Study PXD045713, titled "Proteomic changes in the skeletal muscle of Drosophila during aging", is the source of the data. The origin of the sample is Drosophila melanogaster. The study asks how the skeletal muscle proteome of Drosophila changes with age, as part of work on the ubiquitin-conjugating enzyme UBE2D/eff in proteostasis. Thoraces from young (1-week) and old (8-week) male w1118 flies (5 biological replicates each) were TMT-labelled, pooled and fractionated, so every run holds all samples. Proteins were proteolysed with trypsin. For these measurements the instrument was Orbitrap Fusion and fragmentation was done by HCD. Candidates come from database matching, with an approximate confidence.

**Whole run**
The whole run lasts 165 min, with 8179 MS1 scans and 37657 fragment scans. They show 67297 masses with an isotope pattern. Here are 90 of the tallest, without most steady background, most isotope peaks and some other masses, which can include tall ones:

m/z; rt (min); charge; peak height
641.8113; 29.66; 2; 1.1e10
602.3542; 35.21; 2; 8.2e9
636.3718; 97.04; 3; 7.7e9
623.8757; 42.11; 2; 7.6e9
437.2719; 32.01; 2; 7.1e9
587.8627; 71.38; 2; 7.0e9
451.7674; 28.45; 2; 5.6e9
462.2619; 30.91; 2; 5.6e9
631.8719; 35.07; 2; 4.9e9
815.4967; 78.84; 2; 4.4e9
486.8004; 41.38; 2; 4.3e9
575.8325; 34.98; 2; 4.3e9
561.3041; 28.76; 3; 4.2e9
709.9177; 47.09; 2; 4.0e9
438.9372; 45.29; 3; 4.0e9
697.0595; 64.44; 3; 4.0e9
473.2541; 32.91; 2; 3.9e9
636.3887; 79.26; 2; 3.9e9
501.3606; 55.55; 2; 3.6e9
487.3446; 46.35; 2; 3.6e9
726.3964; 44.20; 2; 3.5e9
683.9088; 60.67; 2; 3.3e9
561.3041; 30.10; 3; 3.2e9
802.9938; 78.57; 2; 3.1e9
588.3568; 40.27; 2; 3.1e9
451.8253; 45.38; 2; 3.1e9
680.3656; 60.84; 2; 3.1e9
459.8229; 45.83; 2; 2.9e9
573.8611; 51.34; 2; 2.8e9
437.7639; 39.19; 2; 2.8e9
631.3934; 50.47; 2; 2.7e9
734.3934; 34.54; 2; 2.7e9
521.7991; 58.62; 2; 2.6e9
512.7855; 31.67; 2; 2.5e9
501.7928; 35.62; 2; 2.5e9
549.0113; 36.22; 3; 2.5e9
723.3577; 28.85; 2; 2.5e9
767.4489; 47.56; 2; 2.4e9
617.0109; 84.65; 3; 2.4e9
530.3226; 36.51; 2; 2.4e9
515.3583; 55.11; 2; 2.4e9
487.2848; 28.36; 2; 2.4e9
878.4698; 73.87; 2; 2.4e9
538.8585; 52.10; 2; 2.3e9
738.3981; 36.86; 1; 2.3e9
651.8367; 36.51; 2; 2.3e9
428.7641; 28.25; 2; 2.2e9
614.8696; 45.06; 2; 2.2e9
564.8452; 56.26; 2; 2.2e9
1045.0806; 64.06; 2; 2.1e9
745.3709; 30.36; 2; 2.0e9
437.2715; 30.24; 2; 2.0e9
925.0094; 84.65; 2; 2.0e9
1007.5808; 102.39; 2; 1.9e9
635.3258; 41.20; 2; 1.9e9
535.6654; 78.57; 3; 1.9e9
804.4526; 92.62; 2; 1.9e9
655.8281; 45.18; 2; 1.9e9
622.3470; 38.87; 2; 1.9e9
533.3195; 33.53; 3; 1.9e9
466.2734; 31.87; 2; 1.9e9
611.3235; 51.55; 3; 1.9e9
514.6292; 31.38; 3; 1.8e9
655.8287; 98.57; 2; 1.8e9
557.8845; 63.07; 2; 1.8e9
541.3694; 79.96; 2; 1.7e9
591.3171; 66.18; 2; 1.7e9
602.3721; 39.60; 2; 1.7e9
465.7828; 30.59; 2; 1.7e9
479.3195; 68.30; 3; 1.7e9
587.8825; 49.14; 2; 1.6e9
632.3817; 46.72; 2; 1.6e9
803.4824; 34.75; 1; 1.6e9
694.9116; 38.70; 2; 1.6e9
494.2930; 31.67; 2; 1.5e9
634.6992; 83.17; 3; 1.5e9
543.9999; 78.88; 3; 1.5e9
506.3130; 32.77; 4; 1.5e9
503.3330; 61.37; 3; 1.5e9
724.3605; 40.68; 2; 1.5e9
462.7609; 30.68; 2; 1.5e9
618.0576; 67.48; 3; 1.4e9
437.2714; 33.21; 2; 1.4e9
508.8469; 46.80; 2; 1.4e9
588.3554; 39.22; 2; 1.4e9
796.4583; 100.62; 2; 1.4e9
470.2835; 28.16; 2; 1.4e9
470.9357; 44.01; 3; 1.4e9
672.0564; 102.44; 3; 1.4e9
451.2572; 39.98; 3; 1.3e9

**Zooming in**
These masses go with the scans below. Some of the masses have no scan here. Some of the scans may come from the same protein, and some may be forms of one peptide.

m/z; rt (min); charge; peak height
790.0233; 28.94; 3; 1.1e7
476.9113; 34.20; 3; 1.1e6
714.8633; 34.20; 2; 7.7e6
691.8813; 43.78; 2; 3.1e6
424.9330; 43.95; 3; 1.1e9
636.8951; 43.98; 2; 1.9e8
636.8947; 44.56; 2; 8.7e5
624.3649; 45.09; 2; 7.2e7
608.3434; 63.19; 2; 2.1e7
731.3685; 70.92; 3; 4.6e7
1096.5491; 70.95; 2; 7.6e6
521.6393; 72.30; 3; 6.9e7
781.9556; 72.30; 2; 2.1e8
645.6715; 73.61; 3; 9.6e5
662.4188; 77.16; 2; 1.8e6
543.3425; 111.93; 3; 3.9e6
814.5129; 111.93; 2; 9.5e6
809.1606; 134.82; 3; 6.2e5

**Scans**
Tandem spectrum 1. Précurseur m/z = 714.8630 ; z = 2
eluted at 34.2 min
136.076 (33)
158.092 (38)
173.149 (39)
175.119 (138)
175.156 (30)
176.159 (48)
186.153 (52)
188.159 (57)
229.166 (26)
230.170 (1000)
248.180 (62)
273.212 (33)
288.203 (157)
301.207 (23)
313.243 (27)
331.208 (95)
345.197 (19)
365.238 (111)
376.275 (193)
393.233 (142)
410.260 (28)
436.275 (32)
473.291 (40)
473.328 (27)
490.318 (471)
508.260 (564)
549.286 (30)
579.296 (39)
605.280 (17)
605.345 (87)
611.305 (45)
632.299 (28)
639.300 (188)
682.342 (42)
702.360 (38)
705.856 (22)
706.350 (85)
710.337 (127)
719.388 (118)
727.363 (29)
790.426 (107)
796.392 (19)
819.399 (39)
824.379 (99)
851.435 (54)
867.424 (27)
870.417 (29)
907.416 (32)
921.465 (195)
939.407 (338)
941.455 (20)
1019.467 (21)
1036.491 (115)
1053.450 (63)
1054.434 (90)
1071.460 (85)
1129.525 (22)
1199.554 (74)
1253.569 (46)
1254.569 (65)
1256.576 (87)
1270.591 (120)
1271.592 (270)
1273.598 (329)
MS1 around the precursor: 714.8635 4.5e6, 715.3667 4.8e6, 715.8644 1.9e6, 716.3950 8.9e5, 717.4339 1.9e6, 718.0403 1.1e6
Fragment annotation:
- 136.08: imm Y
- 230.17: intact tag
- 365.24: a1
- 376.28: y1
- 393.23: b1
- 473.29: y2-NH3
- 490.32: y2
- 508.26: b2
- 605.35: y3
- 611.31: a3
- 639.30: b3
- 682.34: a4
- 702.36: y4-NH3
- 705.86: parent-H2O++
- 706.35: parent-NH3++
- 710.34: b4
- 719.39: y4
- 790.43: y5
- 824.38: b5
- 921.47: y6
- 939.41: b6
- 1019.47: y7-NH3
- 1036.49: y7
- 1053.45: b7
Rank 1: [TMT6plex]-YDMANDNK[TMT6plex] - 99%

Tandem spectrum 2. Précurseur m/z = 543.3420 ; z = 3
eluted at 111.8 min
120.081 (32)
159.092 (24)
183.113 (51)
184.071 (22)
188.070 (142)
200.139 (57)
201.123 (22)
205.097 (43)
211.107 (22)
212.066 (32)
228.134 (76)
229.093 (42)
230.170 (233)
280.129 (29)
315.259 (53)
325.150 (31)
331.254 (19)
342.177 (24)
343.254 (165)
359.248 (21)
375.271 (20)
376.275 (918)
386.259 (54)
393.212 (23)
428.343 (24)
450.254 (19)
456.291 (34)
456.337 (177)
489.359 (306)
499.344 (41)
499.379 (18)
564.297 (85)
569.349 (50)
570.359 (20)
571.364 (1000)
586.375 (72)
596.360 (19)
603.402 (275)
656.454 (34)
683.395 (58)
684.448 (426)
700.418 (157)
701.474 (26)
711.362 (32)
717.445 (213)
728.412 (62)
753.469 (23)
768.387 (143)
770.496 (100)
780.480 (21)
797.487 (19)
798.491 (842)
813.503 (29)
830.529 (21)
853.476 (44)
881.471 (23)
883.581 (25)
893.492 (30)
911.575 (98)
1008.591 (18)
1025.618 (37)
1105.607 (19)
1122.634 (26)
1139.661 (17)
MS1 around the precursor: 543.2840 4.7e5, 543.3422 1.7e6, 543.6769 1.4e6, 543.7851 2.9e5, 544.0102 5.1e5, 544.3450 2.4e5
Fragment annotation:
- 200.14: int LN-CO
- 228.13: int LN
- 229.09: int NN
- 230.17: intact tag
- 315.26: a1
- 342.18: int NLN
- 343.25: b1
- 359.25: y1-NH3
- 376.28: y1
- 428.34: a2
- 456.34: b2
- 489.36: y2
- 571.36: b3
- 586.38: y3-NH3
- 603.40: y3
- 656.45: a4
- 684.45: b4
- 700.42: y4-NH3
- 717.45: y4
- 770.50: a5
- 780.48: b5-H2O
- 798.49: b5
- 813.50: y5-NH3
- 830.53: y5
- 883.58: a6
- 911.58: b6
- 1008.59: b7-NH3
- 1025.62: b7
- 1122.63: b8-NH3
- 1139.66: b8
Rank 1: [TMT6plex]-LIDLNLNNIK[TMT6plex] - 99%

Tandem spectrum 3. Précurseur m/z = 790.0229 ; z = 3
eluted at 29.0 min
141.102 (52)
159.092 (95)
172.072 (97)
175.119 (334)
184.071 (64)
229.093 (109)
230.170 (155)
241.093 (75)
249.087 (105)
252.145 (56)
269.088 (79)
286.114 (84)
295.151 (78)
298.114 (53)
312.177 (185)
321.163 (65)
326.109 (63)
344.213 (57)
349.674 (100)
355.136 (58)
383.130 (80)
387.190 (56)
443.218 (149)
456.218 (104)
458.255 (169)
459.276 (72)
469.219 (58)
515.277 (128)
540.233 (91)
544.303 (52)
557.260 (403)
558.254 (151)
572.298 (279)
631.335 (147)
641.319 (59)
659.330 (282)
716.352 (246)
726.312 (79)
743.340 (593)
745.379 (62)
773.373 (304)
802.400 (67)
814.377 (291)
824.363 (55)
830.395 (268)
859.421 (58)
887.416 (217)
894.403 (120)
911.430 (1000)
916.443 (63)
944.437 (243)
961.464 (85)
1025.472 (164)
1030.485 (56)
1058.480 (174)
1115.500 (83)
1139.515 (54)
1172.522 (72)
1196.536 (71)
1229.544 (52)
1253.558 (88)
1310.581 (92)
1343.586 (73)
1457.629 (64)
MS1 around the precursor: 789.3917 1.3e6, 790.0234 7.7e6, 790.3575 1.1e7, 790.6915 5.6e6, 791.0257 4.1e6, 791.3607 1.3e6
Fragment annotation:
- 159.09: imm W
- 172.07: int GN
- 175.12: y1
- 229.09: int NN
- 230.17: intact tag
- 286.11: int GNN
- 295.15: y2-NH3
- 312.18: y2
- 344.21: b2
- 443.22: y3
- 456.22: y7++
- 458.26: b3
- 469.22: int NPAW
- 515.28: b4
- 540.23: y4-NH3
- 544.30: a5
- 557.26: y4
- 572.30: b5
- 631.34: a6
- 641.32: b6-H2O
- 659.33: b6
- 716.35: b7
- 726.31: y5-NH3
- 743.34: y5
- 745.38: a8
- 773.37: b8
- 802.40: a9
- 814.38: y6
- 830.40: b9
- 859.42: a10
- 887.42: b10
- 894.40: y7-NH3
- 911.43: y7
- 916.44: a11
- 944.44: b11
- 1025.47: y8
- 1030.49: a12
- 1058.48: b12
- 1115.50: b13
- 1139.52: y9
- 1172.52: b14
- 1196.54: y10
- 1229.54: b15
- 1253.56: y11
- 1310.58: y12
- 1343.59: b16
- 1457.63: b17
Rank 1: [TMT6plex]-GGNGGSGGGGGNGGGNNPAWNMHR - 99%

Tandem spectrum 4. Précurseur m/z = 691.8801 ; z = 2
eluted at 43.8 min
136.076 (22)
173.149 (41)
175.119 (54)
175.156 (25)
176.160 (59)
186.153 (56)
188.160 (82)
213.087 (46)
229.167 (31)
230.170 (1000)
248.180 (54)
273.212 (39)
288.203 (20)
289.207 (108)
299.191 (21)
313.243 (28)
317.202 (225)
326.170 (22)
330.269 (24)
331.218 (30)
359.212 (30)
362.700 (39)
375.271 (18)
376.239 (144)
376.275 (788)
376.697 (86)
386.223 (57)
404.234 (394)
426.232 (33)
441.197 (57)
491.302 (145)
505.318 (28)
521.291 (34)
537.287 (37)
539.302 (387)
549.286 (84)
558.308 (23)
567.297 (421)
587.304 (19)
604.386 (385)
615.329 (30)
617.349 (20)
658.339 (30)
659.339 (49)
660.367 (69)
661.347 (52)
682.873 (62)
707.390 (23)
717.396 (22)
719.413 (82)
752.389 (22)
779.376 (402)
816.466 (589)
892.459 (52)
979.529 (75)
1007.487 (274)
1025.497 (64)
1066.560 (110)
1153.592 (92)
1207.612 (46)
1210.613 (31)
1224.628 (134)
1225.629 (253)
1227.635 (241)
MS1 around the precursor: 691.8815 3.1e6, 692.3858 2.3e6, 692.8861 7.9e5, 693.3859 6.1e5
Fragment annotation:
- 136.08: imm Y
- 213.09: int PD
- 230.17: intact tag
- 289.21: a1
- 317.20: b1
- 326.17: int PDL
- 376.24: a2
- 376.28: y1
- 386.22: b2-H2O
- 404.23: b2
- 441.20: int PDLD
- 491.30: y2
- 539.30: a3
- 549.29: b3-H2O
- 567.30: b3
- 604.39: y3
- 682.87: parent-H2O++
- 719.41: y4
- 779.38: b5
- 816.47: y5
- 892.46: b6
- 979.53: y6
- 1007.49: b7
- 1066.56: y7
Rank 1: [TMT6plex]-SSYPDLDK[TMT6plex] - 99%

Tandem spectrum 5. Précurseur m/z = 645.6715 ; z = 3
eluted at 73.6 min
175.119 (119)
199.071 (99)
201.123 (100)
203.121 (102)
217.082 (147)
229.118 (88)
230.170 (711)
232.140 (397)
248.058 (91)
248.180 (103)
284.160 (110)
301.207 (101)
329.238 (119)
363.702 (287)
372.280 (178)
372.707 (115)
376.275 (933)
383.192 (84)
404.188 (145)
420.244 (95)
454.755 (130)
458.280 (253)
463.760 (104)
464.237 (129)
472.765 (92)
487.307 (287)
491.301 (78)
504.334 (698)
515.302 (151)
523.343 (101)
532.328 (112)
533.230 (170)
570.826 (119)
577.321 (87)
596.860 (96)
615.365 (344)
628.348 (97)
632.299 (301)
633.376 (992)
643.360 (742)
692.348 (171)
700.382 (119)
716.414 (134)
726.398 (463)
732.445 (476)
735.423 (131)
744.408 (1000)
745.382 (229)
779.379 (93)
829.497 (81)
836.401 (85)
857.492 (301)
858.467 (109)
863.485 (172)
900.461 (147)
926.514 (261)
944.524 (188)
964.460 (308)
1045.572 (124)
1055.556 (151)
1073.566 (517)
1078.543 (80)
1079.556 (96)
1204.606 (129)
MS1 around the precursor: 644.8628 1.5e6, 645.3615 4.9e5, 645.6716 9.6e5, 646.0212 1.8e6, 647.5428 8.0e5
Fragment annotation:
- 175.12: y1
- 230.17: intact tag
- 232.14: y2
- 404.19: y4
- 464.24: b2
- 533.23: y5
- 577.32: b3
- 628.35: b4-CH4SO
- 632.30: y6
- 692.35: b4
- 745.38: y7
- 779.38: b5
- 836.40: b6
- 858.47: y8
- 900.46: b7-CH4SO
- 964.46: b7
Rank 1: [TMT6plex]-SM[Oxidation]LDSGQLLIVEGDGR - 99%

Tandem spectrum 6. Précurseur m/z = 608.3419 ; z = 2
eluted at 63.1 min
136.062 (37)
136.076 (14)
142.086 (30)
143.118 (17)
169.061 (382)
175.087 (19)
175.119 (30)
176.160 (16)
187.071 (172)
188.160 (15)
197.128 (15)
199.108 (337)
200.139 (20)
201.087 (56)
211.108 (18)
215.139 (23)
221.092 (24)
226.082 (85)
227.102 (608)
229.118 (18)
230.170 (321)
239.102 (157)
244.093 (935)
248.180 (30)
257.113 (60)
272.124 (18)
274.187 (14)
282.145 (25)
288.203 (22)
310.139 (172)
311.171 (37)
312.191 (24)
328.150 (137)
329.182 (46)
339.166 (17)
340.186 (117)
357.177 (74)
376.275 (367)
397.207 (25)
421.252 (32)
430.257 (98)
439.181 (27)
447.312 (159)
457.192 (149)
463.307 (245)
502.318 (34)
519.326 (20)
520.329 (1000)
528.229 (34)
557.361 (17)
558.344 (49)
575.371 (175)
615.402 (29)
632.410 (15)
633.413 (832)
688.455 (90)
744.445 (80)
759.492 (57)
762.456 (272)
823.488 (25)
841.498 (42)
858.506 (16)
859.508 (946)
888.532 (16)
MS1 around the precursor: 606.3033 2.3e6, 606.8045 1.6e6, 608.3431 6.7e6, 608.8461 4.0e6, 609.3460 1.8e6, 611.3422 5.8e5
Fragment annotation:
- 169.06: b2-H2O
- 187.07: b2
- 199.11: int PE-CO
- 226.08: b3-H2O
- 227.10: int PE
- 230.17: intact tag
- 244.09: b3
- 329.18: a4
- 339.17: b4-H2O
- 340.19: int LPE
- 357.18: b4
- 376.28: y1
- 397.21: int GLPE
- 421.25: y6-H2O++
- 430.26: y6++
- 463.31: y2
- 502.32: y3-H2O
- 520.33: y3
- 615.40: y4-H2O
- 633.41: y4
- 744.45: y5-H2O
- 762.46: y5
- 841.50: y6-H2O
- 859.51: y6
Rank 1: [Acetyl]-SGGLPELGSK[TMT6plex] - 99%

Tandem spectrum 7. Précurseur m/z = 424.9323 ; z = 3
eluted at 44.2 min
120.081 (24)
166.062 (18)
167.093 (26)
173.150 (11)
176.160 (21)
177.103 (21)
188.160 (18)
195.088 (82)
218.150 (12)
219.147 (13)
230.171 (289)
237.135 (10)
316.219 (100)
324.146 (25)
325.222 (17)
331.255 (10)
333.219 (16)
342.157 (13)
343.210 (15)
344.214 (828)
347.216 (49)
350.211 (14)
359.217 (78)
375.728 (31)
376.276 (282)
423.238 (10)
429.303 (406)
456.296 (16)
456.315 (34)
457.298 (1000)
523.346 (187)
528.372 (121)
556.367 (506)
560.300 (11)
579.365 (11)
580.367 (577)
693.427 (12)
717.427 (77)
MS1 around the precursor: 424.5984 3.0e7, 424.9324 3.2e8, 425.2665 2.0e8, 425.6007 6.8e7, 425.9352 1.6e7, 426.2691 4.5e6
Fragment annotation:
- 120.08: imm F
- 167.09: int HG-CO
- 195.09: int HG
- 230.17: intact tag
- 237.14: int VH
- 316.22: a1
- 342.16: int HGF
- 344.21: b1
- 347.22: b4++
- 359.22: y4++
- 375.73: b5++
- 376.28: y1
- 429.30: a2
- 457.30: b2
- 523.35: y2
- 528.37: a3
- 556.37: b3
- 580.37: y3
- 693.43: b4
- 717.43: y4
Rank 1: [TMT6plex]-NLVHGFK[TMT6plex] - 99%

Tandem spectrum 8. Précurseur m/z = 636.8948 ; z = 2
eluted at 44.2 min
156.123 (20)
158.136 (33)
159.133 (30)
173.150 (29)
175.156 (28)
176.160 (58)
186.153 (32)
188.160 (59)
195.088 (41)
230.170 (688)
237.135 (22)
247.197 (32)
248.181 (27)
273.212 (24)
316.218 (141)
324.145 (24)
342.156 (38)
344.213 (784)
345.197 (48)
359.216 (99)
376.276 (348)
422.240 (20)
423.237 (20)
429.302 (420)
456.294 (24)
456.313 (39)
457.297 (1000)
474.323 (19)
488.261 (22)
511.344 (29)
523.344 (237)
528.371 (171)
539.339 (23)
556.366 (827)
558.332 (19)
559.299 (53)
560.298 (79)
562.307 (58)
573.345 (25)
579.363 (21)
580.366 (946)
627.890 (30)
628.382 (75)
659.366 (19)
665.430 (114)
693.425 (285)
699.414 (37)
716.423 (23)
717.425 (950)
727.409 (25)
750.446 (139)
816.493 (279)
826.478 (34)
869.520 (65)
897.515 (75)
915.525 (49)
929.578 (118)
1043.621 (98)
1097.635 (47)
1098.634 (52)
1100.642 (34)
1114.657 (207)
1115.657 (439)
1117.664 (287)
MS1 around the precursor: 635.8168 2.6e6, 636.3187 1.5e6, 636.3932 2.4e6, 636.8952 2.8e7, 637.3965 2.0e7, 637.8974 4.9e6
The same neutral mass as scan 7, in a different charge state and at about the same time. Shared peaks include scan 7's b2, b3, b4, y1, y2, y3, y4 and y4++.
Fragment annotation:
- 195.09: int HG
- 230.17: intact tag
- 237.14: int VH
- 316.22: a1
- 342.16: int HGF
- 344.21: b1
- 359.22: y4++
- 376.28: y1
- 429.30: a2
- 457.30: b2
- 523.34: y2
- 528.37: a3
- 539.34: b3-NH3
- 556.37: b3
- 580.37: y3
- 627.89: parent-H2O++
- 628.38: parent-NH3++
- 665.43: a4
- 693.43: b4
- 699.41: y4-H2O
- 717.43: y4
- 750.45: b5
- 816.49: y5
- 869.52: a6
- 897.52: b6
- 929.58: y6
Rank 1: [TMT6plex]-NLVHGFK[TMT6plex] - 99%

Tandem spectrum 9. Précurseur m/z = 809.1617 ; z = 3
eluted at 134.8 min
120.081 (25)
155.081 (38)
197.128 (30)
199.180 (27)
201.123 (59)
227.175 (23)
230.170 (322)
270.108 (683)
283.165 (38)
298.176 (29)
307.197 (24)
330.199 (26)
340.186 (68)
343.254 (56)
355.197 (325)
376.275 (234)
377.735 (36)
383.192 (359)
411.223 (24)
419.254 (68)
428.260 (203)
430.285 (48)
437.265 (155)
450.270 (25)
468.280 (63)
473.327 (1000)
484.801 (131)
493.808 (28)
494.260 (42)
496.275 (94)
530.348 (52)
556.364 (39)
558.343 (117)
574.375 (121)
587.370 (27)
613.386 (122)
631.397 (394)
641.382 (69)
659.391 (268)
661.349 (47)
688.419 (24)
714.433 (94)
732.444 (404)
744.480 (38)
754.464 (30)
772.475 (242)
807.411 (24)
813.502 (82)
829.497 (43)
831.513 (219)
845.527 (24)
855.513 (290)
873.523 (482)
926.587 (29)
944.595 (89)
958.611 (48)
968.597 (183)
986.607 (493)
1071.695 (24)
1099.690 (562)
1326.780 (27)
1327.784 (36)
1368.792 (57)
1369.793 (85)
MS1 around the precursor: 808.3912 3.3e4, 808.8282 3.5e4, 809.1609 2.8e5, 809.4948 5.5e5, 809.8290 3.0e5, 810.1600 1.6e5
Fragment annotation:
- 155.08: int PG
- 199.18: int LL-CO
- 201.12: int VT
- 227.18: int LL
- 230.17: intact tag
- 270.11: int PGD
- 307.20: y4-H2O++
- 343.25: b1
- 376.28: y1
- 383.19: int LPGD
- 430.29: b2
- 473.33: y2
- 496.28: int PGDII
- 530.35: a3
- 556.36: y3-H2O
- 558.34: b3
- 574.38: y3
- 613.39: y4-H2O
- 631.40: y4
- 641.38: b4-H2O
- 659.39: b4
- 714.43: y5-H2O
- 732.44: y5
- 744.48: a5
- 754.46: b5-H2O
- 772.48: b5
- 813.50: y6-H2O
- 831.51: y6
- 845.53: a6
- 855.51: b6-H2O
- 873.52: b6
- 926.59: y7-H2O
- 944.60: y7
- 958.61: a7
- 968.60: b7-H2O
- 986.61: b7
- 1071.70: a8
- 1099.69: b8
- 1326.78: y11
- 1327.78: y11 isotope
- 1368.79: b11
- 1369.79: b11 isotope
Rank 1: [TMT6plex]-LSQTITLLPGDIIVTGTPK[TMT6plex] - 99%

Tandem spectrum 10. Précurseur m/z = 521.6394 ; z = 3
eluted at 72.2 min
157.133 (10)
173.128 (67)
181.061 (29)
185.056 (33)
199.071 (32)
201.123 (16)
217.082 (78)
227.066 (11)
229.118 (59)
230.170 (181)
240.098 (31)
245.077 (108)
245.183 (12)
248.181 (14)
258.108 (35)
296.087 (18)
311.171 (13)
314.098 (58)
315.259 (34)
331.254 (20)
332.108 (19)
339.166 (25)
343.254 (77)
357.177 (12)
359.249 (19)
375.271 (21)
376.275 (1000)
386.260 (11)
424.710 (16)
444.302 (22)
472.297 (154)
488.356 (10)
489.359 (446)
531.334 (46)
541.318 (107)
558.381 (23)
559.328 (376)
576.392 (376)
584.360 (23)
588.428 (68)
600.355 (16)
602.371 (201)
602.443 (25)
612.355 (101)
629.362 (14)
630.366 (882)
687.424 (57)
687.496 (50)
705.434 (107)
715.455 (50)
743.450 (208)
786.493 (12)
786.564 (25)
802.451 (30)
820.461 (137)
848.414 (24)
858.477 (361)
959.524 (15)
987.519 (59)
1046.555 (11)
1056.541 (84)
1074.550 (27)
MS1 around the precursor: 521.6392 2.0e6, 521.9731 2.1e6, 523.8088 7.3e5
Fragment annotation:
- 173.13: int SI-CO
- 199.07: int ES-H2O
- 201.12: int SI
- 217.08: int ES
- 227.07: int DE-H2O
- 229.12: int ID
- 230.17: intact tag
- 245.08: int DE
- 245.18: y2++
- 314.10: int DES-H2O
- 315.26: a1
- 332.11: int DES
- 343.25: b1
- 359.25: y1-NH3
- 376.28: y1
- 444.30: a2
- 472.30: b2
- 489.36: y2
- 531.33: a3
- 541.32: b3-H2O
- 558.38: y3-H2O
- 559.33: b3
- 576.39: y3
- 602.37: a4
- 612.36: b4-H2O
- 630.37: b4
- 687.42: y4-H2O
- 705.43: y4
- 715.46: a5
- 743.45: b5
- 802.45: y5-H2O
- 820.46: y5
- 858.48: b6
- 959.52: a7
- 987.52: b7
- 1046.56: a8
- 1056.54: b8-H2O
- 1074.55: b8
Rank 1: [TMT6plex]-LESAIDESIK[TMT6plex] - 99%

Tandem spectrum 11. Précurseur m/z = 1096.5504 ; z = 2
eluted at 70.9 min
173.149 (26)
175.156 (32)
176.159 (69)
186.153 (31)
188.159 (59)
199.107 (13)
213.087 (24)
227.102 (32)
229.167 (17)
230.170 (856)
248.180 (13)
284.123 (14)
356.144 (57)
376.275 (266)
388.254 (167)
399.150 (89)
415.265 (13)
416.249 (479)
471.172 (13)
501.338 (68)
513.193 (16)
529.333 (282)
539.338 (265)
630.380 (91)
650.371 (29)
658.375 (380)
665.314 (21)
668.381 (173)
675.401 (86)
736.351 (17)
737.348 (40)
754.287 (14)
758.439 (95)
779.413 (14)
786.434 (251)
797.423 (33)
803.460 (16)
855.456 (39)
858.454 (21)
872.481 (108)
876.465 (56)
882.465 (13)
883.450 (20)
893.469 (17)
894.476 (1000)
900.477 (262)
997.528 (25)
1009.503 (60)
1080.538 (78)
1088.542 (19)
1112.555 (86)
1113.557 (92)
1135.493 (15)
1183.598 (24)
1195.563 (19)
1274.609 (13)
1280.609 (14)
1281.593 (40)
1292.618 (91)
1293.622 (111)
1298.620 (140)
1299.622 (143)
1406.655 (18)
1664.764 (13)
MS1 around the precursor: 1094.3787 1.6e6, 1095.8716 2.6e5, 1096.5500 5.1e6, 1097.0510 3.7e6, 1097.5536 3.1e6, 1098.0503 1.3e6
Fragment annotation:
- 199.11: int PE-CO
- 213.09: int PD
- 227.10: int PE
- 230.17: intact tag
- 284.12: int PDA
- 356.14: int PEE
- 376.28: y1
- 388.25: a1
- 399.15: int PDAD
- 416.25: b1
- 471.17: int DPEE
- 501.34: a2
- 529.33: b2
- 539.34: y2
- 630.38: a3
- 650.37: y3-H2O
- 658.38: b3
- 668.38: y3
- 758.44: a4
- 779.41: y4-H2O
- 786.43: b4
- 797.42: y4
- 872.48: a5
- 876.47: y5-H2O
- 882.47: b5-H2O
- 883.45: b5-NH3
- 894.48: y5
- 900.48: b5
- 997.53: b6
- 1009.50: y6
- 1080.54: y7
- 1112.56: b7
- 1113.56: b7 isotope
- 1183.60: b8
- 1195.56: y8
- 1274.61: y9-H2O
- 1280.61: b9-H2O
- 1281.59: b9-NH3
- 1292.62: y9
- 1293.62: y9 isotope
- 1298.62: b9
- 1299.62: b9 isotope
- 1406.66: y10
Rank 1: [TMT6plex]-WLEQNPDADPEEYK[TMT6plex] - 99%

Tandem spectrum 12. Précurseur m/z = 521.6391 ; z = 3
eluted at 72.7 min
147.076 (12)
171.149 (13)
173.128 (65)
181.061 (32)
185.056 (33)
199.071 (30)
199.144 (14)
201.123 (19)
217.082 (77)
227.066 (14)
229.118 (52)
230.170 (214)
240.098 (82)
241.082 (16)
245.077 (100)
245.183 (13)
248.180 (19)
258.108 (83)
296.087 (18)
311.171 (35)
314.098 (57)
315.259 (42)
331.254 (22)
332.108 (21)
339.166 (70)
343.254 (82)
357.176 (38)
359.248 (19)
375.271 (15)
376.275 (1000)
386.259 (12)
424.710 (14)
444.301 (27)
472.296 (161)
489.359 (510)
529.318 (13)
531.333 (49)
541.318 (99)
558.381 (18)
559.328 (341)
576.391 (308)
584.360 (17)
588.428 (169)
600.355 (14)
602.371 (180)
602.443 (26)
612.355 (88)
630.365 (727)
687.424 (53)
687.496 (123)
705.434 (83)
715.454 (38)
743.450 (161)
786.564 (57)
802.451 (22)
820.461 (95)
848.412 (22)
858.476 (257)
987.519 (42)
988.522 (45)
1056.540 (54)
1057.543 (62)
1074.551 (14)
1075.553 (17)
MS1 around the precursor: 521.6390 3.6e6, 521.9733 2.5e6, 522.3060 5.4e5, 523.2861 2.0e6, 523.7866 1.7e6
The same precursor as scan 10. The peaks in common include that scan's b7, b8, y1, y2, y2++, y3, y4 and y5.
Fragment annotation:
- 173.13: int SI-CO
- 199.07: int ES-H2O
- 201.12: int SI
- 217.08: int ES
- 227.07: int DE-H2O
- 229.12: int ID
- 230.17: intact tag
- 245.08: int DE
- 245.18: y2++
- 314.10: int DES-H2O
- 315.26: a1
- 332.11: int DES
- 343.25: b1
- 359.25: y1-NH3
- 376.28: y1
- 444.30: a2
- 472.30: b2
- 489.36: y2
- 531.33: a3
- 541.32: b3-H2O
- 558.38: y3-H2O
- 559.33: b3
- 576.39: y3
- 602.37: a4
- 612.36: b4-H2O
- 630.37: b4
- 687.42: y4-H2O
- 705.43: y4
- 715.45: a5
- 743.45: b5
- 802.45: y5-H2O
- 820.46: y5
- 858.48: b6
- 987.52: b7
- 988.52: b7 isotope
- 1056.54: b8-H2O
- 1057.54: b8-H2O isotope
- 1074.55: b8
- 1075.55: b8 isotope
Rank 1: [TMT6plex]-LESAIDESIK[TMT6plex] - 99%

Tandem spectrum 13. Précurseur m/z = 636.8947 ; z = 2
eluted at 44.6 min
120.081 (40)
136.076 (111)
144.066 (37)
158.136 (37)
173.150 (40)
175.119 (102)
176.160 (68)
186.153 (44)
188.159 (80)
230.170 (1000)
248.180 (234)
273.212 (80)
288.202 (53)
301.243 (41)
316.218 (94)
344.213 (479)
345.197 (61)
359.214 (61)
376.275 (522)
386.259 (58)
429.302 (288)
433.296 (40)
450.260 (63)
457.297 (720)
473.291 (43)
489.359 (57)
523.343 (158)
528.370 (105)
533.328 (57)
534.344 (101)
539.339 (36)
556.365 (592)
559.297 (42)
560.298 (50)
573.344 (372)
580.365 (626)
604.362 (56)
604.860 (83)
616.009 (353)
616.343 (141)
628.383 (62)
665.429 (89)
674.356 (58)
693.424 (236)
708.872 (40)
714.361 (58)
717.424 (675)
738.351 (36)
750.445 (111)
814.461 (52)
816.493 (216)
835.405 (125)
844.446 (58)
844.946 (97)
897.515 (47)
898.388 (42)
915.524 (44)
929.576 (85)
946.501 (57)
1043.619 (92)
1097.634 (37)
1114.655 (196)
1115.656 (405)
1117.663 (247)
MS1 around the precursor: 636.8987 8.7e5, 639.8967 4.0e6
Same precursor as scan 8 and at about the same time. The peaks in common include scan 8's b6, y1, y2, y3, y4, y4++, y5 and y6.
Fragment annotation:
- 120.08: imm F
- 230.17: intact tag
- 316.22: a1
- 344.21: b1
- 359.21: y4++
- 376.28: y1
- 429.30: a2
- 457.30: b2
- 523.34: y2
- 528.37: a3
- 539.34: b3-NH3
- 556.37: b3
- 580.37: y3
- 628.38: parent-NH3++
- 665.43: a4
- 693.42: b4
- 717.42: y4
- 750.45: b5
- 816.49: y5
- 897.52: b6
- 929.58: y6
Rank 1: [TMT6plex]-NLVHGFK[TMT6plex] - 99%

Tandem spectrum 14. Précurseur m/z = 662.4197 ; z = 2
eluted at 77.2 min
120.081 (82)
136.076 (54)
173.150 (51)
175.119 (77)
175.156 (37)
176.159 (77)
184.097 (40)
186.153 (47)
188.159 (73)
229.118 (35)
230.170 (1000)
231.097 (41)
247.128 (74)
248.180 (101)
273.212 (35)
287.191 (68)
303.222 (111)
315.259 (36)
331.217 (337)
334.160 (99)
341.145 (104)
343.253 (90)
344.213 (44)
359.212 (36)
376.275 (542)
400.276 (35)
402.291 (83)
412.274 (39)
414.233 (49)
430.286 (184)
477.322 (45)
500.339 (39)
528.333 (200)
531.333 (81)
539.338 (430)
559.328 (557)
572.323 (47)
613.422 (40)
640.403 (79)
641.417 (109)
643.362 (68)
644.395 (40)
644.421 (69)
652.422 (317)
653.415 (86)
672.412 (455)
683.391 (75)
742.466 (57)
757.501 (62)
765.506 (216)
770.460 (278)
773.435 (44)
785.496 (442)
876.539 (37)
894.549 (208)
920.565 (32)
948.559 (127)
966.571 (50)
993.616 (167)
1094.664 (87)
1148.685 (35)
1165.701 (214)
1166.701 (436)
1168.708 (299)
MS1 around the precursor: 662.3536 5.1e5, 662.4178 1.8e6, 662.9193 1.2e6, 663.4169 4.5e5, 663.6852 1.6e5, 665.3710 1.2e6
Fragment annotation:
- 136.08: imm Y
- 229.12: int VE
- 230.17: intact tag
- 303.22: a1
- 331.22: b1
- 376.28: y1
- 402.29: a2
- 412.27: b2-H2O
- 430.29: b2
- 531.33: a3
- 539.34: y2
- 559.33: b3
- 644.42: a4
- 652.42: y3
- 653.42: parent-H2O++
- 672.41: b4
- 757.50: a5
- 765.51: y4
- 785.50: b5
- 876.54: y5-H2O
- 894.55: y5
- 920.57: a6
- 948.56: b6
- 993.62: y6
Rank 1: [TMT6plex]-TVELLYK[TMT6plex] - 99%

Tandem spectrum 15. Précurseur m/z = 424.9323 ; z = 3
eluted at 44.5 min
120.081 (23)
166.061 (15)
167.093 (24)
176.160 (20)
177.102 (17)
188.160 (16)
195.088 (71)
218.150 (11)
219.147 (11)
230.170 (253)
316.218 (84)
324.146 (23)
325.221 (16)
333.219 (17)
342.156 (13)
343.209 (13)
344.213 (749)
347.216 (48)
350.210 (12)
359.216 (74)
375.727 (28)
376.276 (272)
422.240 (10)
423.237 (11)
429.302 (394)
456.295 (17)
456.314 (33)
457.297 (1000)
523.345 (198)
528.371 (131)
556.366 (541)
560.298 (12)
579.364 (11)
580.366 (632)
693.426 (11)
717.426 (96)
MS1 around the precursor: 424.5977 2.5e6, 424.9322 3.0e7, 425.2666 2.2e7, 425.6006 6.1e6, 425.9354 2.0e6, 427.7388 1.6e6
Same precursor as scan 7 and at about the same time. The peaks in common include that scan's b4, b4++, b5++, y1, y2, y3, y4 and y4++.
Fragment annotation:
- 120.08: imm F
- 167.09: int HG-CO
- 195.09: int HG
- 230.17: intact tag
- 316.22: a1
- 342.16: int HGF
- 344.21: b1
- 347.22: b4++
- 359.22: y4++
- 375.73: b5++
- 376.28: y1
- 429.30: a2
- 457.30: b2
- 523.35: y2
- 528.37: a3
- 556.37: b3
- 580.37: y3
- 693.43: b4
- 717.43: y4
Rank 1: [TMT6plex]-NLVHGFK[TMT6plex] - 99%

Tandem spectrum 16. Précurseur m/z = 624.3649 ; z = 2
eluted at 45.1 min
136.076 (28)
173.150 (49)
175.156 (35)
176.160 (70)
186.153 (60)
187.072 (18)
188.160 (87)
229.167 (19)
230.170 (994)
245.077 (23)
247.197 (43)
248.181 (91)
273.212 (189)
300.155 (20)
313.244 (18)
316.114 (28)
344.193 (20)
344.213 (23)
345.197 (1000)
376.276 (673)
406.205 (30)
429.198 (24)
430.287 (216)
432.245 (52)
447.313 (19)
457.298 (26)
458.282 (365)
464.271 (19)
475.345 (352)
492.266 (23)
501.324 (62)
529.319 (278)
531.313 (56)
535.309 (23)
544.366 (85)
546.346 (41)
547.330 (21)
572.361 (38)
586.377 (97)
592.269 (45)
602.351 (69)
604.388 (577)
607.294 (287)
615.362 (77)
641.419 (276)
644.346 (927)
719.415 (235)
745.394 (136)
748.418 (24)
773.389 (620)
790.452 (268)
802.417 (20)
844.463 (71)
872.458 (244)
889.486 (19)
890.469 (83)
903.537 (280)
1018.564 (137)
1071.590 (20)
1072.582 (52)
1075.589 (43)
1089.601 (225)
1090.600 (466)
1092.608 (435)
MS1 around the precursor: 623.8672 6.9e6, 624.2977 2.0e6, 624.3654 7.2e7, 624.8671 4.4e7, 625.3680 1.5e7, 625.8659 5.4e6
Fragment annotation:
- 187.07: int AD
- 230.17: intact tag
- 245.08: int DE
- 300.16: int LAD
- 316.11: int ADE
- 345.20: b1
- 376.28: y1
- 429.20: int LADE
- 430.29: a2
- 458.28: b2
- 475.35: y2
- 501.32: a3
- 529.32: b3
- 586.38: y3-H2O
- 604.39: y3
- 615.36: parent-H2O++
- 644.35: b4
- 719.42: y4
- 745.39: a5
- 773.39: b5
- 790.45: y5
- 844.46: a6
- 872.46: b6
- 903.54: y6
Rank 1: [TMT6plex]-DLADEVK[TMT6plex] - 70%; or [TMT6plex]-DLADVEK[TMT6plex] - 5%

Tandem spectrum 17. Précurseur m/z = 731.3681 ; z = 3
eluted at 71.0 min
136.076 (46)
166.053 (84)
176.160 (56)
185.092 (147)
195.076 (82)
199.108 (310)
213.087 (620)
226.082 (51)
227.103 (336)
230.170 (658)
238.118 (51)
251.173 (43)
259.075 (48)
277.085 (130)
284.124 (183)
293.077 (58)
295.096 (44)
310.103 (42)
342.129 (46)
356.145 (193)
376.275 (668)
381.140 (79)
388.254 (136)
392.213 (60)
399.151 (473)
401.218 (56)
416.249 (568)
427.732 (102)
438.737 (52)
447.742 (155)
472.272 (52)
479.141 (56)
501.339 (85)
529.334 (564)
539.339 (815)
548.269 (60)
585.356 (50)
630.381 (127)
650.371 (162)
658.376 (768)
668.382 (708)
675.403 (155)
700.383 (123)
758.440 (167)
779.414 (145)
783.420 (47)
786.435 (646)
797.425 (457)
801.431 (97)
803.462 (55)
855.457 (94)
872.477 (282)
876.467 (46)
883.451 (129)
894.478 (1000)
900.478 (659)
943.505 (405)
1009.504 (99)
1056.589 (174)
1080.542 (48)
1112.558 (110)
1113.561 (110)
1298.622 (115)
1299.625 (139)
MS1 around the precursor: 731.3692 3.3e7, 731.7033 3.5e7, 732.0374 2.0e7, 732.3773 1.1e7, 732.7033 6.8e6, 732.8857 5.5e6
The same neutral mass as scan 11, in a different charge state and at about the same time. Recurring here: scan 11's b9, y1, y2, y3, y4, y5, y6 and y7.
Fragment annotation:
- 136.08: imm Y
- 185.09: int PD-CO
- 199.11: int PE-CO
- 213.09: int PD
- 227.10: int PE
- 230.17: intact tag
- 284.12: int PDA
- 342.13: int DPE
- 356.15: int PEE
- 376.28: y1
- 388.25: a1
- 399.15: int PDAD
- 416.25: b1
- 438.74: y5-H2O++
- 447.74: y5++
- 501.34: a2
- 529.33: b2
- 539.34: y2
- 630.38: a3
- 650.37: y3-H2O
- 658.38: b3
- 668.38: y3
- 758.44: a4
- 779.41: y4-H2O
- 786.44: b4
- 797.43: y4
- 872.48: a5
- 876.47: y5-H2O
- 883.45: b5-NH3
- 894.48: y5
- 900.48: b5
- 1009.50: y6
- 1080.54: y7
- 1112.56: b7
- 1113.56: b7 isotope
- 1298.62: b9
- 1299.63: b9 isotope
Rank 1: [TMT6plex]-WLEQNPDADPEEYK[TMT6plex] - 99%

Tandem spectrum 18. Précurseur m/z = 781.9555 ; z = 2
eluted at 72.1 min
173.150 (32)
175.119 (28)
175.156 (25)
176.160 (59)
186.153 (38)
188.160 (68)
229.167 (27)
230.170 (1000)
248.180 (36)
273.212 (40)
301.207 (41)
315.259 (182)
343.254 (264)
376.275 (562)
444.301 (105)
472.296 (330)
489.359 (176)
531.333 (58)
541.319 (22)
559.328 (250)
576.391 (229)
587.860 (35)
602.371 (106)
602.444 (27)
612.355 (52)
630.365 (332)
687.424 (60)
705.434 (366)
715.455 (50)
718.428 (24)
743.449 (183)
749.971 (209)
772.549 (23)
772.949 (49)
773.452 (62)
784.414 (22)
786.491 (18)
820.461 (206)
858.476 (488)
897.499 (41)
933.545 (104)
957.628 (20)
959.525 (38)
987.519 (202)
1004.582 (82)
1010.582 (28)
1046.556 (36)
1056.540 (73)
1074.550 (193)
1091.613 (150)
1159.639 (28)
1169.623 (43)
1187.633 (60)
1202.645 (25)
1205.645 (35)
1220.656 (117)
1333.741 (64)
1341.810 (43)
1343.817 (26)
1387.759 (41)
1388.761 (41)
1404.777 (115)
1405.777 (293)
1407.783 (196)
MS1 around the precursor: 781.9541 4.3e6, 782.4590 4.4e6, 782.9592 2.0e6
Same neutral mass as scan 10, in a different charge state and at about the same time. Recurring here: that scan's b6, b7, b8, y1, y2, y3, y4 and y5.
Fragment annotation:
- 230.17: intact tag
- 315.26: a1
- 343.25: b1
- 376.28: y1
- 444.30: a2
- 472.30: b2
- 489.36: y2
- 531.33: a3
- 541.32: b3-H2O
- 559.33: b3
- 576.39: y3
- 602.37: a4
- 612.36: b4-H2O
- 630.37: b4
- 687.42: y4-H2O
- 705.43: y4
- 715.46: a5
- 743.45: b5
- 772.95: parent-H2O++
- 773.45: parent-H2O++ isotope
- 820.46: y5
- 858.48: b6
- 933.55: y6
- 959.53: a7
- 987.52: b7
- 1004.58: y7
- 1046.56: a8
- 1056.54: b8-H2O
- 1074.55: b8
- 1091.61: y8
- 1159.64: a9
- 1169.62: b9-H2O
- 1187.63: b9
- 1202.65: y9-H2O
- 1220.66: y9
Rank 1: [TMT6plex]-LESAIDESIK[TMT6plex] - 99%

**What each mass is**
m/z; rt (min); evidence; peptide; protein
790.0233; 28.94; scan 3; [TMT6plex]-GGNGGSGGGGGNGGGNNPAWNMHR; tral
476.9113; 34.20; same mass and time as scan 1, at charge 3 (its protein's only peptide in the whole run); [TMT6plex]-YDMANDNK[TMT6plex]; FASN3 (rests on one peptide)
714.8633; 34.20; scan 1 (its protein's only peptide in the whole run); [TMT6plex]-YDMANDNK[TMT6plex]; FASN3 (rests on one peptide)
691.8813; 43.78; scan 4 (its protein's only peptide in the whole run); [TMT6plex]-SSYPDLDK[TMT6plex]; Uncharacterized protein, isoform E (M9PEM2) (rests on one peptide)
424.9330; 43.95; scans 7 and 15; [TMT6plex]-NLVHGFK[TMT6plex]; Mpcp2
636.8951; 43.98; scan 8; [TMT6plex]-NLVHGFK[TMT6plex]; Mpcp2
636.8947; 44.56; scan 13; [TMT6plex]-NLVHGFK[TMT6plex]; Mpcp2
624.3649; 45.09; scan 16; [TMT6plex]-DLADEVK[TMT6plex] (uncertain); -
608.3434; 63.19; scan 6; [Acetyl]-SGGLPELGSK[TMT6plex]; tral
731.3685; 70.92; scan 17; [TMT6plex]-WLEQNPDADPEEYK[TMT6plex]; Hsc70-3
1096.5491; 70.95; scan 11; [TMT6plex]-WLEQNPDADPEEYK[TMT6plex]; Hsc70-3
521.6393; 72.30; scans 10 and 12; [TMT6plex]-LESAIDESIK[TMT6plex]; Hsc70-3
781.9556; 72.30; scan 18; [TMT6plex]-LESAIDESIK[TMT6plex]; Hsc70-3
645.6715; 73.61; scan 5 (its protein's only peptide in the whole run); [TMT6plex]-SM[Oxidation]LDSGQLLIVEGDGR; Pcmt (rests on one peptide)
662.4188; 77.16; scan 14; [TMT6plex]-TVELLYK[TMT6plex]; Mpcp2
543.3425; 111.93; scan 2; [TMT6plex]-LIDLNLNNIK[TMT6plex]; tmod
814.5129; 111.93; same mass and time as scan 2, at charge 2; [TMT6plex]-LIDLNLNNIK[TMT6plex]; tmod
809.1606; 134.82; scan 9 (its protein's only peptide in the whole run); [TMT6plex]-LSQTITLLPGDIIVTGTPK[TMT6plex]; GH23390p (Q95SI7) (rests on one peptide)

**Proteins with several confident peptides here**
- Scans 3 and 6: 2 peptides of Trailer hitch, isoform H (tral, M9PF20). These scans cover residues 2-11 and 339-362 of its 657 residues.
- Scans 7, 8, 13, 14 and 15: 2 peptides of Phosphate carrier protein, mitochondrial (Mpcp2, Q9XZE4). These scans cover residues 99-105 and 238-244 of its 356 residues.
- Scans 10, 11, 12, 17 and 18: 2 peptides of Endoplasmic reticulum chaperone BiP (Hsc70-3, P29844). These scans cover residues 594-617 of its 656 residues.